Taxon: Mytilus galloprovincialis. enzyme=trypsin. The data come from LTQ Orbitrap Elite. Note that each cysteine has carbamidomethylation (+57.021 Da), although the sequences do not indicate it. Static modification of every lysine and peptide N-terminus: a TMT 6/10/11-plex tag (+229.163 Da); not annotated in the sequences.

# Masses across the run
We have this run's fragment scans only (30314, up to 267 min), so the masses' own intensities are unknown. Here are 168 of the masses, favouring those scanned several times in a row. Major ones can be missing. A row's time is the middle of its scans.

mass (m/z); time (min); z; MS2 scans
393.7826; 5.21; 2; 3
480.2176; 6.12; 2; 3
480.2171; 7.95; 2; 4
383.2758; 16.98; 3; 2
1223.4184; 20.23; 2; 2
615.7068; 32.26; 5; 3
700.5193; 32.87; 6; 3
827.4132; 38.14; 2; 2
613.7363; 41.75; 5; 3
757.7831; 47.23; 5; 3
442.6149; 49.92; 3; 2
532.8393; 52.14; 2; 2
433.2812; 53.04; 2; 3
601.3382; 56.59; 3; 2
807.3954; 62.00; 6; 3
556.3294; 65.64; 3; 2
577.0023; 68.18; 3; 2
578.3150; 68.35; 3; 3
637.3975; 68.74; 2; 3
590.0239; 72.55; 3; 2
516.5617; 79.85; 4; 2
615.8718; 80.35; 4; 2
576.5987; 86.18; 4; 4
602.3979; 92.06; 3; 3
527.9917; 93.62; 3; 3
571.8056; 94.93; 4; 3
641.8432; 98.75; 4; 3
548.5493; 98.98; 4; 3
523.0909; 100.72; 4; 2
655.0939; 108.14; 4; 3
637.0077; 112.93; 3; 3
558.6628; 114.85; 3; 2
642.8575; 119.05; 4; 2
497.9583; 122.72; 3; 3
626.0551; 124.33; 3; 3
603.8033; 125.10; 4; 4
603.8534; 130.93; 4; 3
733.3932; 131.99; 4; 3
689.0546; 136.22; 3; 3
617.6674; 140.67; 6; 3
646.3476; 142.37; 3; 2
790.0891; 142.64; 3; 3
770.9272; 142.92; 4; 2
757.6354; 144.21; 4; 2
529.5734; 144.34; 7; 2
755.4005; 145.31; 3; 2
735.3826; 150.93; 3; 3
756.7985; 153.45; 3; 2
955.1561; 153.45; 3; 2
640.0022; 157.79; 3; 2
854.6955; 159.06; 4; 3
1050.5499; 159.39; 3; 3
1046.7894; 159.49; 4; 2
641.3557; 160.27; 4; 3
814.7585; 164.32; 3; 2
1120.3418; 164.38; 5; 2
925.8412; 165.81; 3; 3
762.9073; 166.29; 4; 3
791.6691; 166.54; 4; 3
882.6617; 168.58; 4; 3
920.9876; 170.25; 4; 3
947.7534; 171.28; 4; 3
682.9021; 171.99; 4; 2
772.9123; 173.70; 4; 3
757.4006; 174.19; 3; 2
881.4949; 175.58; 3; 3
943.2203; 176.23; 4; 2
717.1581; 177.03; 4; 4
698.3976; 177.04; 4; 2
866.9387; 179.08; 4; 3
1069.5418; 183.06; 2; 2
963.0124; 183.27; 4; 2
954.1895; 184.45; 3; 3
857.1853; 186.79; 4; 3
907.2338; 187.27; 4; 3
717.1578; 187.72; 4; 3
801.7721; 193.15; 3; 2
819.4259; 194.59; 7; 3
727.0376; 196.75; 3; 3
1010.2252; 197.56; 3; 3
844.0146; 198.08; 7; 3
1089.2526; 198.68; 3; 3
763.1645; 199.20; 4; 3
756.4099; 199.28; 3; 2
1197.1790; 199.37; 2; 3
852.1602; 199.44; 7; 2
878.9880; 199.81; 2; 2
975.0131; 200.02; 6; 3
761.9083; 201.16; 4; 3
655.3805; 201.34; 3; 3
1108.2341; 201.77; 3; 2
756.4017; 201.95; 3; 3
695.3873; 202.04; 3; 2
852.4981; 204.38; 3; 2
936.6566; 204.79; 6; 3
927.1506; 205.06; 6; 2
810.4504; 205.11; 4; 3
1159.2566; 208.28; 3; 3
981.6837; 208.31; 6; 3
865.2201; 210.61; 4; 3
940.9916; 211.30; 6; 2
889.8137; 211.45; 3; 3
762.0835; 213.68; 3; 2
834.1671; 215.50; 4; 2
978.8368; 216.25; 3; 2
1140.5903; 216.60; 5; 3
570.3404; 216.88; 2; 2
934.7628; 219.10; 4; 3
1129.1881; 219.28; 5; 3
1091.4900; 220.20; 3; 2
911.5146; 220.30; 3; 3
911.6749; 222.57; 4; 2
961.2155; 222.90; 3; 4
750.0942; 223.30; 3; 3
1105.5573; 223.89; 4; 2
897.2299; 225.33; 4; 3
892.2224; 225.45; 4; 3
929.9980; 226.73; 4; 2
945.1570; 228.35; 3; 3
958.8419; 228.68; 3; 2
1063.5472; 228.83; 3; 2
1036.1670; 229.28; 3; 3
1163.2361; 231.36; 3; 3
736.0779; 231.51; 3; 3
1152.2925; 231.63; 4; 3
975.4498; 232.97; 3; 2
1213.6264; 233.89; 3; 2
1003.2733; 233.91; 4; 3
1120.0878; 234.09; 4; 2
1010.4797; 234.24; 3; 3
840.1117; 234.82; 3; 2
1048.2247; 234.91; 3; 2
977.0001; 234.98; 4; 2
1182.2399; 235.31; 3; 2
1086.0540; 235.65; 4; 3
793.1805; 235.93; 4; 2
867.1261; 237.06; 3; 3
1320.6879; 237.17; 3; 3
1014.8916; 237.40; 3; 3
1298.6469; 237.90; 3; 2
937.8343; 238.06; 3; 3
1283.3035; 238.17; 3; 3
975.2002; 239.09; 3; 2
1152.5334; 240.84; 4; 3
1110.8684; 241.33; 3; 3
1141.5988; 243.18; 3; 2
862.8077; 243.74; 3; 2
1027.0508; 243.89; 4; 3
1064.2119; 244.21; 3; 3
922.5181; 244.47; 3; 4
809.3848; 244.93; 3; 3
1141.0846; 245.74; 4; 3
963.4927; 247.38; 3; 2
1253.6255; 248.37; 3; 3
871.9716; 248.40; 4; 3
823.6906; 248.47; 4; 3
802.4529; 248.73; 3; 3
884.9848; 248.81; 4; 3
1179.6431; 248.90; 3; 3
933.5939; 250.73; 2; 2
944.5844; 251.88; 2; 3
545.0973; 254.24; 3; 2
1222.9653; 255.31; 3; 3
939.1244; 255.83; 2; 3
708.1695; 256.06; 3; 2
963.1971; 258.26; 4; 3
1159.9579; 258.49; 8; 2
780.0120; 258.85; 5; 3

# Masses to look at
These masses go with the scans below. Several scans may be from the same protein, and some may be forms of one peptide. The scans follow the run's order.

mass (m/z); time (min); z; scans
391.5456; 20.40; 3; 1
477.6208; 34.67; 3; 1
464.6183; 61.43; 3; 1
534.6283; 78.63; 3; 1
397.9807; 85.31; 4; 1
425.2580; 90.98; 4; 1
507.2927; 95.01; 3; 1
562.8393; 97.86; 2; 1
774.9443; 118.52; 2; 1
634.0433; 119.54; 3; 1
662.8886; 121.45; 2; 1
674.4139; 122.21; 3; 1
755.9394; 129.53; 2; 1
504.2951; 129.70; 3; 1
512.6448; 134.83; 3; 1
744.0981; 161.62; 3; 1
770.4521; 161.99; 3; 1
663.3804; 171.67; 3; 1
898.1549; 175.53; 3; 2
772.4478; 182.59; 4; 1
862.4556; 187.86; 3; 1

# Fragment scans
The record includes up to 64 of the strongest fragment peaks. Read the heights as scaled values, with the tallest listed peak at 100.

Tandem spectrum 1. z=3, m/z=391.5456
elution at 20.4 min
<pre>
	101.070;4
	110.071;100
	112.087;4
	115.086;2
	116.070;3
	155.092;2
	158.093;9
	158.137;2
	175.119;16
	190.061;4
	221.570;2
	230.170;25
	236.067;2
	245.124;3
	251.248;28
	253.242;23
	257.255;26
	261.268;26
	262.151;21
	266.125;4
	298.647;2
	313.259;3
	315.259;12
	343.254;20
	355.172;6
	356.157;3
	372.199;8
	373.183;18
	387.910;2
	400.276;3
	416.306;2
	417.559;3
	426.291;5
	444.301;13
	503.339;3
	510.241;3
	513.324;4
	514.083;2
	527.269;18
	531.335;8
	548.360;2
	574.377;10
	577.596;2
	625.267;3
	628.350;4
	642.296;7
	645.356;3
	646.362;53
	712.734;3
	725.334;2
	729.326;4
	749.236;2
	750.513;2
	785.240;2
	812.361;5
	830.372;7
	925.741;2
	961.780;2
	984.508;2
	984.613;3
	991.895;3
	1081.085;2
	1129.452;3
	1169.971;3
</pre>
Candidate: LTSDHQSR [99%]
What each peak is: 175.119 (y1 +R), 262.151 (y2 +S), 527.269 (y4 +HQ), 642.296 (y5 +D), 729.326 (y6 +S), 830.372 (y7 +T), 343.254 (b1 +L), 444.301 (b2 +T), 531.335 (b3 +S), 646.362 (b4 +D), 158.093 (y1-NH3), 245.124 (y2-NH3), 372.199 (y3-H2O), 373.183 (y3-NH3), 510.241 (y4-NH3), 625.267 (y5-NH3), 812.361 (y7-H2O), 426.291 (b2-H2O), 513.324 (b3-H2O), 628.350 (b4-H2O), 315.259 (a1), 416.306 (a2), 503.339 (a3), 266.125 (int. HQ), 101.070 (immonium Q), 110.071 (immonium H), 112.087 (immonium R-NH3), 230.170 (tag ion)

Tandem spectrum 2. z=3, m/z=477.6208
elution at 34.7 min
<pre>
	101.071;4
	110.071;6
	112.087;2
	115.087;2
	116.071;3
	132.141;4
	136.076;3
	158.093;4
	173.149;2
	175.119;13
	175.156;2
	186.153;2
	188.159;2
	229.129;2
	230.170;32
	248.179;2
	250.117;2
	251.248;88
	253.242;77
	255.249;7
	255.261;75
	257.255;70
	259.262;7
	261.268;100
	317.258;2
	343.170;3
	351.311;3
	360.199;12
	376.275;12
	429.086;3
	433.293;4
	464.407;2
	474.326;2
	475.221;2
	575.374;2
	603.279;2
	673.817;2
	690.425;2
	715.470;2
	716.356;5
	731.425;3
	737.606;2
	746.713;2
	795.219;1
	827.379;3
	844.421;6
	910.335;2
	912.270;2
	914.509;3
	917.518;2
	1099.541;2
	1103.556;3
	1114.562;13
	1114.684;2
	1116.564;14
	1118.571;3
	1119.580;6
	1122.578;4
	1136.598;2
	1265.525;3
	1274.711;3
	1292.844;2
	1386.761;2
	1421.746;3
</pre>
Candidate: KQLQDNAR [90%]
What each peak is: 175.119 (y1 +R), 360.199 (y3 +NA), 475.221 (y4 +D), 603.279 (y5 +Q), 716.356 (y6 +L), 844.421 (y7 +Q), 715.470 (b2 +KQ), 158.093 (y1-NH3), 229.129 (y2-NH3), 343.170 (y3-NH3), 827.379 (y7-NH3), 101.071 (immonium Q), 112.087 (immonium R-NH3), 230.170 (tag ion)

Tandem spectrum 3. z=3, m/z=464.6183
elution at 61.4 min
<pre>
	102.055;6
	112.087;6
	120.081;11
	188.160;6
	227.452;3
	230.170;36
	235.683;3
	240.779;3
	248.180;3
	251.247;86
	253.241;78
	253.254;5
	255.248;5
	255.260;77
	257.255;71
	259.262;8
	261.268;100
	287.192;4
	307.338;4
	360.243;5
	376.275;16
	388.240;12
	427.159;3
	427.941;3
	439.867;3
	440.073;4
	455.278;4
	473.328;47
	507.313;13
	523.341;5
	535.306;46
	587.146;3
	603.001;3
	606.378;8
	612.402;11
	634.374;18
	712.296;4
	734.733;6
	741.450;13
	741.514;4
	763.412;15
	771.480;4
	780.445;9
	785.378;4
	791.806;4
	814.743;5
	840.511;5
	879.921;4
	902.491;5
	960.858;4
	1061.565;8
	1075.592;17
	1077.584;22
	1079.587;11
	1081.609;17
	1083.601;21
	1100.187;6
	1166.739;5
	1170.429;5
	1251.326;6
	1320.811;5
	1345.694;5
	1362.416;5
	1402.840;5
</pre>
Candidate: GTFVERPK [99%]
What each peak is: 376.275 (y1 +K), 473.328 (y2 +P), 287.192 (b1 +G), 388.240 (b2 +T), 535.306 (b3 +F), 634.374 (b4 +V), 763.412 (b5 +E), 612.402 (y3-NH3), 741.450 (y4-NH3), 840.511 (y5-NH3), 902.491 (b6-NH3), 360.243 (a2), 507.313 (a3), 606.378 (a4), 102.055 (immonium E), 112.087 (immonium R-NH3), 120.081 (immonium F), 230.170 (tag ion)

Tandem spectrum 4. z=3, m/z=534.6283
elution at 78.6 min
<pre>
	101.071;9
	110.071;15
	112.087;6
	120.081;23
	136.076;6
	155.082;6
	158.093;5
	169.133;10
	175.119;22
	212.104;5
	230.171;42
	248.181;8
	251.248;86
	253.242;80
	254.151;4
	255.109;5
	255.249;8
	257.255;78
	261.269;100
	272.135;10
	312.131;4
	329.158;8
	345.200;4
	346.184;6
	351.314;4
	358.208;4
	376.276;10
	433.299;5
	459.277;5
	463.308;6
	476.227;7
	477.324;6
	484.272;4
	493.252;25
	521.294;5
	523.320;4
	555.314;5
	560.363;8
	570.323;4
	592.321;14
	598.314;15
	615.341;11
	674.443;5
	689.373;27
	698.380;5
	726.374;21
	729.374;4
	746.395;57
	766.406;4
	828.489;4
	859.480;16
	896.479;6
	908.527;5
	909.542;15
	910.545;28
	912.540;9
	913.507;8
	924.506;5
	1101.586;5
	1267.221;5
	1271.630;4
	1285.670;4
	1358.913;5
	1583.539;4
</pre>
Candidate: DRNQLGPVFGNR [99%]
What each peak is: 175.119 (y1 +R), 346.184 (y3 +GN), 493.252 (y4 +F), 592.321 (y5 +V), 689.373 (y6 +P), 746.395 (y7 +G), 859.480 (y8 +L), 1101.586 (y10 +NQ), 345.200 (b1 +D), 615.341 (b3 +RN), 913.507 (b6 +QLG), 555.314 (b8^2+ +PV), 158.093 (y1-NH3), 272.135 (y2-NH3), 329.158 (y3-NH3), 476.227 (y4-NH3), 729.374 (y7-NH3), 484.272 (b2-NH3), 598.314 (b3-NH3), 726.374 (b4-NH3), 896.479 (b6-NH3), 254.151 (int. GPV), 101.071 (immonium Q), 112.087 (immonium R-NH3), 120.081 (immonium F), 230.171 (tag ion)

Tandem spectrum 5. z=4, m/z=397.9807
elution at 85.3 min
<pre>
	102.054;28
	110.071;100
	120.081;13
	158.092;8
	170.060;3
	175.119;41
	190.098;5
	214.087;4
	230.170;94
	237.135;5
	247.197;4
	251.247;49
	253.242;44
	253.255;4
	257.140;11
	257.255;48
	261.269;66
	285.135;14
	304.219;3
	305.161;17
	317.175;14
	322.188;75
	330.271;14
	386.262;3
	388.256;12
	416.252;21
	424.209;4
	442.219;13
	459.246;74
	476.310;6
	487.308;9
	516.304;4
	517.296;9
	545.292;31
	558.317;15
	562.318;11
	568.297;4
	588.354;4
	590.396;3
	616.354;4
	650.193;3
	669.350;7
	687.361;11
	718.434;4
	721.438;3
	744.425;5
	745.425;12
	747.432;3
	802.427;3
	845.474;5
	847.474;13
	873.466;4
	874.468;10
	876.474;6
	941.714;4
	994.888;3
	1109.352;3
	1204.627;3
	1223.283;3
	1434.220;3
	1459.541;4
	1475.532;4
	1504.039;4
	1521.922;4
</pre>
Candidate: WEKEVHFR [99%]
What each peak is: 175.119 (y1 +R), 322.188 (y2 +F), 459.246 (y3 +H), 558.317 (y4 +V), 687.361 (y5 +E), 416.252 (b1 +W), 545.292 (b2 +E), 516.304 (b4^2+ +KE), 158.092 (y1-NH3), 305.161 (y2-NH3), 442.219 (y3-NH3), 669.350 (y5-H2O), 388.256 (a1), 517.296 (a2), 237.135 (int. VH), 257.140 (int. HF-CO), 285.135 (int. HF), 487.308 (int. EK), 616.354 (int. EKE), 102.054 (immonium E), 110.071 (immonium H), 120.081 (immonium F), 230.170 (tag ion)

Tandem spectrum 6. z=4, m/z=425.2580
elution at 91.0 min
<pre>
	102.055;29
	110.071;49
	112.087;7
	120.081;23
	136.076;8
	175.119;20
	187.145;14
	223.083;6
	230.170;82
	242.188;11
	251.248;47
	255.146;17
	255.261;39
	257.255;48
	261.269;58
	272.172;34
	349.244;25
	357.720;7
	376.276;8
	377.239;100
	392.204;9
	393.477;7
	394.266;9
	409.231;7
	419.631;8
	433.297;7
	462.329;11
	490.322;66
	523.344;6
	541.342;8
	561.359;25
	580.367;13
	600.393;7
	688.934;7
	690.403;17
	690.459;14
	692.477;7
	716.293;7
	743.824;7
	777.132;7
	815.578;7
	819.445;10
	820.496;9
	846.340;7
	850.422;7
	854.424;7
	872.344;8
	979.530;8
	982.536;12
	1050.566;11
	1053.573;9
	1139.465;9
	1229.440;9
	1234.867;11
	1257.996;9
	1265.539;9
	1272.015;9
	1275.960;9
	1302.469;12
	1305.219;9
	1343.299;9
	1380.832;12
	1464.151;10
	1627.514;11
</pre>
Candidate: FIAEELKHPR [99%]
What each peak is: 175.119 (y1 +R), 272.172 (y2 +P), 409.231 (y3 +H), 377.239 (b1 +F), 490.322 (b2 +I), 561.359 (b3 +A), 690.403 (b4 +E), 819.445 (b5 +E), 255.146 (y2-NH3), 392.204 (y3-NH3), 349.244 (a1), 462.329 (a2), 600.393 (int. ELK), 102.055 (immonium E), 110.071 (immonium H), 112.087 (immonium R-NH3), 120.081 (immonium F), 230.170 (tag ion)

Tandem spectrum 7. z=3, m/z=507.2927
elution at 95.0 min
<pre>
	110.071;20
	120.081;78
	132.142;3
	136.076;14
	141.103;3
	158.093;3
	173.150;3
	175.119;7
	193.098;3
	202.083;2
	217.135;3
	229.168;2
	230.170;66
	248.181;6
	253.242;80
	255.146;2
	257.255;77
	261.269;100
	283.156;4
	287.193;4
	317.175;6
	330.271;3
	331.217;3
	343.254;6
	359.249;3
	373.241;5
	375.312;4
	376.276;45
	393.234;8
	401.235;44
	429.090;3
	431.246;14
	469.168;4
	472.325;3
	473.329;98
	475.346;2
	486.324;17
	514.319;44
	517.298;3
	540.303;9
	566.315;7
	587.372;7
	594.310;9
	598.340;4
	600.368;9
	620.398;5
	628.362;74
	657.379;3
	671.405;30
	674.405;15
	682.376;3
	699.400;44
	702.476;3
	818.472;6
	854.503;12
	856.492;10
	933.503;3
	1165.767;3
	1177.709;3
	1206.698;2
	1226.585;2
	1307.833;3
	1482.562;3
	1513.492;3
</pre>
Candidate: GNINAFSNPK [99%]
What each peak is: 376.276 (y1 +K), 473.329 (y2 +P), 587.372 (y3 +N), 674.405 (y4 +S), 287.193 (b1 +G), 401.235 (b2 +N), 514.319 (b3 +I), 628.362 (b4 +N), 699.400 (b5 +A), 933.503 (b7 +FS), 359.249 (y1-NH3), 657.379 (y4-NH3), 682.376 (b5-NH3), 373.241 (a2), 486.324 (a3), 600.368 (a4), 671.405 (a5), 202.083 (int. SN), 120.081 (immonium F), 230.170 (tag ion)

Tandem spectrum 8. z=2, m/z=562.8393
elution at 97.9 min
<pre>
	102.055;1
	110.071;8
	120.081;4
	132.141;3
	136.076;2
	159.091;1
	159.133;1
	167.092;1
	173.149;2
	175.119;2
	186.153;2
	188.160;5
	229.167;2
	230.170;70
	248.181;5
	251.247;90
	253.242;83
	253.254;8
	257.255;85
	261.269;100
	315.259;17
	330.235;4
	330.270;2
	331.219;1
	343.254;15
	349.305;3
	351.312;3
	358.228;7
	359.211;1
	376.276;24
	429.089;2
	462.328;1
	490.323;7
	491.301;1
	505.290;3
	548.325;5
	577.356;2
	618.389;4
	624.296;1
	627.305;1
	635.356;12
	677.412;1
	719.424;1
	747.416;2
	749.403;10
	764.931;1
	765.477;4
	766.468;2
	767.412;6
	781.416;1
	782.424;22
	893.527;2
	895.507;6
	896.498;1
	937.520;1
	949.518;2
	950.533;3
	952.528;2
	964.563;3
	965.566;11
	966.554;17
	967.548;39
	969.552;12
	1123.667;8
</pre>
Candidate: none found

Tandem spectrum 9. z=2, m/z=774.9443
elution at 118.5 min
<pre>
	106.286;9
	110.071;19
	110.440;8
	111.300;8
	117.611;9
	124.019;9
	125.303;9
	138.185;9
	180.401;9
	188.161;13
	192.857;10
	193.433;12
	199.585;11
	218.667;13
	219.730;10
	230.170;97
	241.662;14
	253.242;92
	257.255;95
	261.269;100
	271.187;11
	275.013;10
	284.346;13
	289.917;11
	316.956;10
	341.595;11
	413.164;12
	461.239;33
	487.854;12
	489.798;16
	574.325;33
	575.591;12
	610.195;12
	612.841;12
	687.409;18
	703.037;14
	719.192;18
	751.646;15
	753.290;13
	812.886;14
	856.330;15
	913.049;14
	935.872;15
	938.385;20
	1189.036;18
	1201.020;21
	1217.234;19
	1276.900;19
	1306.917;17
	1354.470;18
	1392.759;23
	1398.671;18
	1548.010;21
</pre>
Candidate: no peptide assigned

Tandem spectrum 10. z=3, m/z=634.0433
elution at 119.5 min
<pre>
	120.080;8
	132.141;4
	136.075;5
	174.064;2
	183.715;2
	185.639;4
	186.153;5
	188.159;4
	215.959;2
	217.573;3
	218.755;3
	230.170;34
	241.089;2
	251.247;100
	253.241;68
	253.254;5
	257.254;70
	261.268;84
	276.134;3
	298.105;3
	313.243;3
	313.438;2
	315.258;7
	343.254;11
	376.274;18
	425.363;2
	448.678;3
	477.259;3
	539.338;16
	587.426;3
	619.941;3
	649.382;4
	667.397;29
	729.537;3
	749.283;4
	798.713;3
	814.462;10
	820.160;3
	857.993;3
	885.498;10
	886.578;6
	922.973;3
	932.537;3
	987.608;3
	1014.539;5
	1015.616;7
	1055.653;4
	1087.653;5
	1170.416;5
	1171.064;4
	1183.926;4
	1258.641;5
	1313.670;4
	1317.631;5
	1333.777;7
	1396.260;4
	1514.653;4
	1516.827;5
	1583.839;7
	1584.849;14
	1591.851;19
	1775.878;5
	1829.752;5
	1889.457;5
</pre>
Candidate: KGIEEAFGAYK [99%]
What each peak is: 376.274 (y1 +K), 539.338 (y2 +Y), 667.397 (y4 +GA), 814.462 (y5 +F), 885.498 (y6 +A), 1014.539 (y7 +E), 587.426 (b1 +K), 886.578 (b4 +GIE), 1015.616 (b5 +E), 649.382 (y4-H2O), 729.537 (a3), 120.080 (immonium F), 136.075 (immonium Y), 230.170 (tag ion)

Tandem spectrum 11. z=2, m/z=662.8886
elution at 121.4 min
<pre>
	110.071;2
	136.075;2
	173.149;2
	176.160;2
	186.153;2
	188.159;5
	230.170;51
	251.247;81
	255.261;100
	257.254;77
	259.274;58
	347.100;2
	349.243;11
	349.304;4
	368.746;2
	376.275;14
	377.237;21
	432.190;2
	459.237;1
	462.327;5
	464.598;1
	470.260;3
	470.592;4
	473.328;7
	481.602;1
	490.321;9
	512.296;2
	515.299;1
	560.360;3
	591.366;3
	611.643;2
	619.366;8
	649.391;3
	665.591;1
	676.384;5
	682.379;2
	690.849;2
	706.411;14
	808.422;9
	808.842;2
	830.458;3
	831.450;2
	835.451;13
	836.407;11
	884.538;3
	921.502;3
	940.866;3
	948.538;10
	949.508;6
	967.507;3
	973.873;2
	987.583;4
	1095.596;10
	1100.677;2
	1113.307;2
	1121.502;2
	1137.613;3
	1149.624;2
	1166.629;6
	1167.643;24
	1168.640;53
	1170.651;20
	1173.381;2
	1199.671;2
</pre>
Candidate: FIEGCLK [99%]
What each peak is: 376.275 (y1 +K), 649.391 (y3 +CL), 706.411 (y4 +G), 835.451 (y5 +E), 948.538 (y6 +I), 377.237 (b1 +F), 490.321 (b2 +I), 619.366 (b3 +E), 676.384 (b4 +G), 836.407 (b5 +C), 949.508 (b6 +L), 349.243 (a1), 462.327 (a2), 591.366 (a3), 808.422 (a5), 921.502 (a6), 230.170 (tag ion)
Likely interfering peptide: DGIKDLPNISPK, 3+, precursor 662.07. Ions: 473.328 (y2), 515.299 (b3), 560.360 (y3), 884.538 (y6), 987.583 (b5)

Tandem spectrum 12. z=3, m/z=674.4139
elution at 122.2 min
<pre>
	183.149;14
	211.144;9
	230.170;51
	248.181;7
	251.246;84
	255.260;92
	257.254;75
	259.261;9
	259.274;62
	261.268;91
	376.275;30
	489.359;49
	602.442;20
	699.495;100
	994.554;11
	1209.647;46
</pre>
Candidate: KYEDTNIPILK [98%]
What each peak is: 376.275 (y1 +K), 489.359 (y2 +L), 602.442 (y3 +I), 699.495 (y4 +P), 994.554 (b4), 1209.647 (b6 +TN), 230.170 (tag ion)

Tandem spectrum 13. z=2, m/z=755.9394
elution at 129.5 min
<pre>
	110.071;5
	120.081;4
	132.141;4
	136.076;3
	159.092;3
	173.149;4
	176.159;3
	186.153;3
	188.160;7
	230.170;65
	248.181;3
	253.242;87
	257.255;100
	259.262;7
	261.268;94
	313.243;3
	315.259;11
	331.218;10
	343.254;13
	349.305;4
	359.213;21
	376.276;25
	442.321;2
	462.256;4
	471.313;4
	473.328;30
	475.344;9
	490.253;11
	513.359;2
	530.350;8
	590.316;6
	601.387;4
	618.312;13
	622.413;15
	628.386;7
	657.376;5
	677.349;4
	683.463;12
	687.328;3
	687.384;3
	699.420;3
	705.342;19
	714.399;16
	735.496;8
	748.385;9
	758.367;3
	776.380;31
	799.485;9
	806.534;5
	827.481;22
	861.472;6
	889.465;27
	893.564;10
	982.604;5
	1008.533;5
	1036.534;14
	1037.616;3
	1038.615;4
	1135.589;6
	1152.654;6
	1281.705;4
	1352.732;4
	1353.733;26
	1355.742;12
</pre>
Candidate: EMQSALFVK [99%]
What each peak is: 376.276 (y1 +K), 475.344 (y2 +V), 622.413 (y3 +F), 735.496 (y4 +L), 806.534 (y5 +A), 893.564 (y6 +S), 1152.654 (y8 +MQ), 359.213 (b1 +E), 490.253 (b2 +M), 618.312 (b3 +Q), 705.342 (b4 +S), 776.380 (b5 +A), 889.465 (b6 +L), 1036.534 (b7 +F), 687.328 (b4-H2O), 758.367 (b5-H2O), 331.218 (a1), 462.256 (a2), 590.316 (a3), 677.349 (a4), 748.385 (a5), 861.472 (a6), 1008.533 (a7), 120.081 (immonium F), 230.170 (tag ion)

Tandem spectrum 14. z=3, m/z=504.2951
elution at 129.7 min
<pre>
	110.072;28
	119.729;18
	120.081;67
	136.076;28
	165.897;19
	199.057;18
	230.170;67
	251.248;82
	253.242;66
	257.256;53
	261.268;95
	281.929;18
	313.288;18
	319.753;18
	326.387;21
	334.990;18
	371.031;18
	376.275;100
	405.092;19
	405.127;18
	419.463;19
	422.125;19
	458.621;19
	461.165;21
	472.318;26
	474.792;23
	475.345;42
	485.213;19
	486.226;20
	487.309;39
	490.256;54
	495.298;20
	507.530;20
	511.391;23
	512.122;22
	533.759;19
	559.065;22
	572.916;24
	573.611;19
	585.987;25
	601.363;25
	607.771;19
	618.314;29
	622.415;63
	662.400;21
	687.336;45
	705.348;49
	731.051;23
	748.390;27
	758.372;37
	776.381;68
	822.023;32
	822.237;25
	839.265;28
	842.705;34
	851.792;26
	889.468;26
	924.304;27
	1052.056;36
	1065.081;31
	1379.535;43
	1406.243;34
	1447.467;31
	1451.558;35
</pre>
Same neutral mass as scan 13, in a different charge state and at about the same time. Recurring here: scan 13's b2, b3, b4, b5, b6, y1, y2 and y3.
Candidate: EMQSALFVK [99%]
What each peak is: 376.275 (y1 +K), 475.345 (y2 +V), 622.415 (y3 +F), 490.256 (b2 +EM), 618.314 (b3 +Q), 705.348 (b4 +S), 776.381 (b5 +A), 889.468 (b6 +L), 687.336 (b4-H2O), 758.372 (b5-H2O), 748.390 (a5), 120.081 (immonium F), 230.170 (tag ion)

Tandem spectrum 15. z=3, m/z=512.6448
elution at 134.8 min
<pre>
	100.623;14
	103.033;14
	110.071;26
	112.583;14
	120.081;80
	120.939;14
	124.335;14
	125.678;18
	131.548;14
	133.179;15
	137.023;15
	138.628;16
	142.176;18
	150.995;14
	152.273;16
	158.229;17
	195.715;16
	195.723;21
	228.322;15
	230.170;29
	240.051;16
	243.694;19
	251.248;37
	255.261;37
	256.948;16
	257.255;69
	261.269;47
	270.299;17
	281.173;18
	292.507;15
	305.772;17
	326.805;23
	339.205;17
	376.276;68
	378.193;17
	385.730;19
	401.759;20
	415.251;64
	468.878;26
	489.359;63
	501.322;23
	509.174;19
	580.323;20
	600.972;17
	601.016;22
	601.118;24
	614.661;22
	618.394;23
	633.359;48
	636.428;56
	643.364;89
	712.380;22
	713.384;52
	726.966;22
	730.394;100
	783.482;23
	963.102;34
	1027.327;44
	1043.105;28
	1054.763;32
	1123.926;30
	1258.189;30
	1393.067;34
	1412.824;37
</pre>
Candidate: GQIDSVAFIK [99%]
What each peak is: 376.276 (y1 +K), 489.359 (y2 +I), 636.428 (y3 +F), 415.251 (b2 +GQ), 643.364 (b4 +ID), 730.394 (b5 +S), 712.380 (b5-H2O), 120.081 (immonium F), 230.170 (tag ion)

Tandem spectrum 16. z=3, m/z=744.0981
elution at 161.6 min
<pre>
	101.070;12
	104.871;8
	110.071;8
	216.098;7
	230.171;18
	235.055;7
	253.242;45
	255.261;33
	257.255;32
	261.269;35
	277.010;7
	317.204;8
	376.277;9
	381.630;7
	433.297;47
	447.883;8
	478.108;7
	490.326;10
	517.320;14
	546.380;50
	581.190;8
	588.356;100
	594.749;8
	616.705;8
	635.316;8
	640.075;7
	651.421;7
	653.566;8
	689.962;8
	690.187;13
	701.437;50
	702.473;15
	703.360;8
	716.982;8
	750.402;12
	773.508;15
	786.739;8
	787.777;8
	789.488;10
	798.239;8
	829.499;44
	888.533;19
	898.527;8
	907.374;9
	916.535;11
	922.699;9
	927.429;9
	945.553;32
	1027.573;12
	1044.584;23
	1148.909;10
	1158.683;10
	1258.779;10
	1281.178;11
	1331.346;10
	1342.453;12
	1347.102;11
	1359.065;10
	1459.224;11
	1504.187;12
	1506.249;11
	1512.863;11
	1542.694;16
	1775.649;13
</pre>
Candidate: SISALQSQLQGDAGVIGK [99%]
What each peak is: 376.277 (y1 +K), 433.297 (y2 +G), 546.380 (y3 +I), 702.473 (y5 +GV), 773.508 (y6 +A), 888.533 (y7 +D), 945.553 (y8 +G), 317.204 (b1 +S), 517.320 (b3 +IS), 588.356 (b4 +A), 701.437 (b5 +L), 829.499 (b6 +Q), 916.535 (b7 +S), 1044.584 (b8 +Q), 898.527 (b7-H2O), 1027.573 (b8-NH3), 216.098 (int. QS), 101.070 (immonium Q), 230.171 (tag ion)

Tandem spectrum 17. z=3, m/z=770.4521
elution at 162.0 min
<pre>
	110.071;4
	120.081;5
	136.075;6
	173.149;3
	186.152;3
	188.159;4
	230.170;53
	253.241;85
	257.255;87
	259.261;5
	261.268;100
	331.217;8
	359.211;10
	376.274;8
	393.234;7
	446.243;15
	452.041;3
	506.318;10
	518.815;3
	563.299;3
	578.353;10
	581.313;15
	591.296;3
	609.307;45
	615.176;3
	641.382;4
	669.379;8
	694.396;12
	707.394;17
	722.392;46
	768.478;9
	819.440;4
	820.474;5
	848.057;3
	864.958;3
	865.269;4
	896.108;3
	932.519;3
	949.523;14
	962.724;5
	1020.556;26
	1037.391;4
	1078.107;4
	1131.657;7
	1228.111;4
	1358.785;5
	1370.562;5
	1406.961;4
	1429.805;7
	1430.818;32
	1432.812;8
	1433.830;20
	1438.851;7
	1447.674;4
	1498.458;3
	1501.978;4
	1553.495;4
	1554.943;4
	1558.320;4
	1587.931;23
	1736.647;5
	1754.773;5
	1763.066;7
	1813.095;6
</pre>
Candidate: ESYIPLKAEIEAMK [99%]
What each peak is: 376.274 (y1 +K), 578.353 (y3 +AM), 707.394 (y4 +E), 820.474 (y5 +I), 949.523 (y6 +E), 1020.556 (y7 +A), 1587.931 (y10 +PLK), 359.211 (b1 +E), 446.243 (b2 +S), 609.307 (b3 +Y), 722.392 (b4 +I), 819.440 (b5 +P), 932.519 (b6 +L), 591.296 (b3-H2O), 331.217 (a1), 581.313 (a3), 694.396 (a4), 768.478 (int. PLKAE), 136.075 (immonium Y), 230.170 (tag ion)

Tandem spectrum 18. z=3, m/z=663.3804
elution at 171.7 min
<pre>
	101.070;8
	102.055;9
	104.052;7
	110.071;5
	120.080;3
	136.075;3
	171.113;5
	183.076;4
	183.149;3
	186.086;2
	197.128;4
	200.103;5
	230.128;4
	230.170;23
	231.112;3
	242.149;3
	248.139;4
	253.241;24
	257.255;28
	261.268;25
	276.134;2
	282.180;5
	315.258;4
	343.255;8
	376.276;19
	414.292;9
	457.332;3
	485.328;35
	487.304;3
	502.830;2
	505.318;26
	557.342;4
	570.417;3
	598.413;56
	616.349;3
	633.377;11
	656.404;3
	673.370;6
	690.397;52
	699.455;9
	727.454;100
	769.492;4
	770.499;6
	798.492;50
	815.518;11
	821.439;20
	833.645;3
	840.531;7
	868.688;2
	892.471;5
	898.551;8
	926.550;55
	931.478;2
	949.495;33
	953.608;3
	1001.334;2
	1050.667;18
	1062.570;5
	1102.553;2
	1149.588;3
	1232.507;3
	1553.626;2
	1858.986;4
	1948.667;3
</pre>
Candidate: IAALEAQIGAMGQEK [99%]
What each peak is: 376.276 (y1 +K), 505.318 (y2 +E), 633.377 (y3 +Q), 690.397 (y4 +G), 821.439 (y5 +M), 892.471 (y6 +A), 949.495 (y7 +G), 343.255 (b1 +I), 414.292 (b2 +A), 485.328 (b3 +A), 598.413 (b4 +L), 727.454 (b5 +E), 798.492 (b6 +A), 926.550 (b7 +Q), 487.304 (y2-H2O), 616.349 (y3-NH3), 673.370 (y4-NH3), 931.478 (y7-H2O), 315.258 (a1), 457.332 (a3), 570.417 (a4), 770.499 (a6), 898.551 (a7), 171.113 (int. IG), 186.086 (int. GQ), 200.103 (int. AQ), 242.149 (int. QI), 101.070 (immonium Q), 102.055 (immonium E), 104.052 (immonium M), 230.170 (tag ion)

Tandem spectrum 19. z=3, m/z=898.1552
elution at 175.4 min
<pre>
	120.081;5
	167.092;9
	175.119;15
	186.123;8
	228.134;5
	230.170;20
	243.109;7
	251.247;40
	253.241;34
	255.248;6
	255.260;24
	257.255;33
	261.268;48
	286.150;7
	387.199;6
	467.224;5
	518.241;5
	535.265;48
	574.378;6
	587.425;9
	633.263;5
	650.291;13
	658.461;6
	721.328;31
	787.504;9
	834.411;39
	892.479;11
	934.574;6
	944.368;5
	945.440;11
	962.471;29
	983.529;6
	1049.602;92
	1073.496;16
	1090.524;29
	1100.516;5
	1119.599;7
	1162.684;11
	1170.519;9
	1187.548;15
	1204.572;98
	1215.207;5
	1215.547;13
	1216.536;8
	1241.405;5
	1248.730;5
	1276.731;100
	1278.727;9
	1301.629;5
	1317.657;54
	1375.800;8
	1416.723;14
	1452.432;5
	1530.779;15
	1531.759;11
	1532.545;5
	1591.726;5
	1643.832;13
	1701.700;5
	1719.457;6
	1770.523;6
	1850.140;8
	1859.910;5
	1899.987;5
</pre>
Candidate: KAEFDINVLNQQLADMTQR [99%]
What each peak is: 175.119 (y1 +R), 535.265 (y4 +MTQ), 650.291 (y5 +D), 721.328 (y6 +A), 834.411 (y7 +L), 962.471 (y8 +Q), 1090.524 (y9 +Q), 1204.572 (y10 +N), 1317.657 (y11 +L), 1416.723 (y12 +V), 1530.779 (y13 +N), 587.425 (b1 +K), 658.461 (b2 +A), 787.504 (b3 +E), 934.574 (b4 +F), 1049.602 (b5 +D), 1162.684 (b6 +I), 1276.731 (b7 +N), 1375.800 (b8 +V), 286.150 (y2-NH3), 387.199 (y3-NH3), 518.241 (y4-NH3), 633.263 (y5-NH3), 945.440 (y8-NH3), 1073.496 (y9-NH3), 1187.548 (y10-NH3), 1248.730 (a7), 892.479 (p-NH3^3+), 228.134 (int. IN), 243.109 (int. NQ), 120.081 (immonium F), 230.170 (tag ion)

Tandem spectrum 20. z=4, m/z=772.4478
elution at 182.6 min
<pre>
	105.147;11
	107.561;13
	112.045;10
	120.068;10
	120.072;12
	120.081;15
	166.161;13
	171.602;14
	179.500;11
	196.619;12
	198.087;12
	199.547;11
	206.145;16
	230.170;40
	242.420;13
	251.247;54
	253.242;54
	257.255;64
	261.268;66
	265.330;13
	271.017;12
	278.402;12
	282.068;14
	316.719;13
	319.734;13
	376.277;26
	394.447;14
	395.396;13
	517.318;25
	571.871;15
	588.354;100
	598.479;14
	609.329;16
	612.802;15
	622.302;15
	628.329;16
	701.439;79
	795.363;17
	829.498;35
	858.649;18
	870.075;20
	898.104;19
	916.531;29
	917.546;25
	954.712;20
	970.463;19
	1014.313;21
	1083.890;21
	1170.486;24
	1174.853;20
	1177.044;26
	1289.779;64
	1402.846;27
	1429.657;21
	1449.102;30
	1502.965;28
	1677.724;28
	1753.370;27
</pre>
Relative to scan 16, the neutral mass is about 856.49 Da heavier. Shared peaks include that scan's b3, b4, b5, b6, b7 and y1. Shifted by that mass: scan 16's y2 to 1289.779 (y7 here).
Candidate: SISALQSQLQGDAGVIGKLEQEK [90%]
What each peak is: 376.277 (y1 +K), 1289.779 (y7), 517.318 (b3 +SIS), 588.354 (b4 +A), 701.439 (b5 +L), 829.498 (b6 +Q), 916.531 (b7 +S), 230.170 (tag ion)

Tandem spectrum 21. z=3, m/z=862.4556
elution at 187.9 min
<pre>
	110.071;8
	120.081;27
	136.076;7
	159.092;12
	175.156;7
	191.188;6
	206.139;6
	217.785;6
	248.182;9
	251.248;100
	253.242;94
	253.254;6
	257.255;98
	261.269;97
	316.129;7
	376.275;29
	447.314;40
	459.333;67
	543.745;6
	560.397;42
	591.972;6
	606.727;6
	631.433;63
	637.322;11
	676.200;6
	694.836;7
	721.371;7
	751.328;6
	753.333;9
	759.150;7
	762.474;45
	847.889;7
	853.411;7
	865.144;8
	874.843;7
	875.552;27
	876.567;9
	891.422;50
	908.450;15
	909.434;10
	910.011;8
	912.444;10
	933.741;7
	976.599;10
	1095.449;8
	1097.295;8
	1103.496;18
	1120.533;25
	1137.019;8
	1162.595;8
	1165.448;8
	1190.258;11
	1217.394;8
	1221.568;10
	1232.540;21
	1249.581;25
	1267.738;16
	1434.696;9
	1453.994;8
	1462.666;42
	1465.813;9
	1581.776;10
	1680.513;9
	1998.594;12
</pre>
Candidate: FMERDPDEVNFTLMALAK [99%]
What each peak is: 376.275 (y1 +K), 447.314 (y2 +A), 560.397 (y3 +L), 631.433 (y4 +A), 762.474 (y5 +M), 875.552 (y6 +L), 976.599 (y7 +T), 1465.813 (y11), 637.322 (b3 +FME), 908.450 (b5 +RD), 1120.533 (b7 +PD), 1249.581 (b8 +E), 1462.666 (b10 +VN), 912.444 (b13^2+ +FTL), 891.422 (b5-NH3), 1103.496 (b7-NH3), 1232.540 (b8-NH3), 1221.568 (a8), 1434.696 (a10), 120.081 (immonium F)

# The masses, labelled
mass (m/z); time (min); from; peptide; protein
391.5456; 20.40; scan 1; LTSDHQSR; Lectin, mannose-binding 2 (A0A8B6ECB0)
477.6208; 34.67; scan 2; KQLQDNAR; IF rod domain-containing protein (A0A8B6FYZ0)
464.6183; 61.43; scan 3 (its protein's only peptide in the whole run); GTFVERPK; U1 small nuclear ribonucleoprotein A (A0A8B6CJM7) (rests on one peptide)
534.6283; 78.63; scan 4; DRNQLGPVFGNR; Lectin, mannose-binding 2 (A0A8B6ECB0)
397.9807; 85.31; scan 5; WEKEVHFR; IF rod domain-containing protein (A0A8B6FYZ0)
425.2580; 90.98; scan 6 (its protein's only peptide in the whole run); FIAEELKHPR; CARD domain-containing protein (A0A8B6F939) (rests on one peptide)
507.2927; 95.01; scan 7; GNINAFSNPK; IF rod domain-containing protein (A0A8B6FYZ0)
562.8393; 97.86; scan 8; unassigned; -
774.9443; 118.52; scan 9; unassigned; -
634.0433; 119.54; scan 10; KGIEEAFGAYK; IF rod domain-containing protein (A0A8B6FYZ0)
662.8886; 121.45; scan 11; FIEGCLK; ubiquitinyl hydrolase 1 (A0A8B6BPP0)
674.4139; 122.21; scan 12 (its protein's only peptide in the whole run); KYEDTNIPILK; Coiled-coil domain-containing protein (A0A8B6H8A5) (rests on one peptide)
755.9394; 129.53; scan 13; EMQSALFVK; IF rod domain-containing protein (A0A8B6FYZ0)
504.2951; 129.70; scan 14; EMQSALFVK; IF rod domain-containing protein (A0A8B6FYZ0)
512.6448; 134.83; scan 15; GQIDSVAFIK; IF rod domain-containing protein (A0A8B6FYZ0)
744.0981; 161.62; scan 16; SISALQSQLQGDAGVIGK; IF rod domain-containing protein (A0A8B6FYZ0)
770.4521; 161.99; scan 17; ESYIPLKAEIEAMK; IF rod domain-containing protein (A0A8B6FYZ0)
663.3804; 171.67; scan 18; IAALEAQIGAMGQEK; IF rod domain-containing protein (A0A8B6FYZ0)
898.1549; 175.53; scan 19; KAEFDINVLNQQLADMTQR; IF rod domain-containing protein (A0A8B6FYZ0)
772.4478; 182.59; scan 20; SISALQSQLQGDAGVIGKLEQEK; IF rod domain-containing protein (A0A8B6FYZ0)
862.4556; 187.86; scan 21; FMERDPDEVNFTLMALAK; ubiquitinyl hydrolase 1 (A0A8B6BPP0)

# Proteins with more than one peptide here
- Scans 1 and 4: 2 peptides of Lectin, mannose-binding 2 (MGAL_10B082932, A0A8B6ECB0). These scans cover residues 65-72 and 114-125 of its 328 residues.
- Scans 2, 5, 7, 10, 13, 14, 15, 16, 17, 18, 19 and 20: 11 peptides of IF rod domain-containing protein (MGAL_10B045472, A0A8B6FYZ0). These scans cover residues 39-48, 128-137, 162-169, 254-272, 274-292, 346-368, 382-396, 423-431 and 440-453 of its 519 residues.
- Scans 11 and 21: 2 peptides of ubiquitinyl hydrolase 1 (MGAL_10B076172, A0A8B6BPP0). These scans cover residues 24-30 and 114-131 of its 133 residues.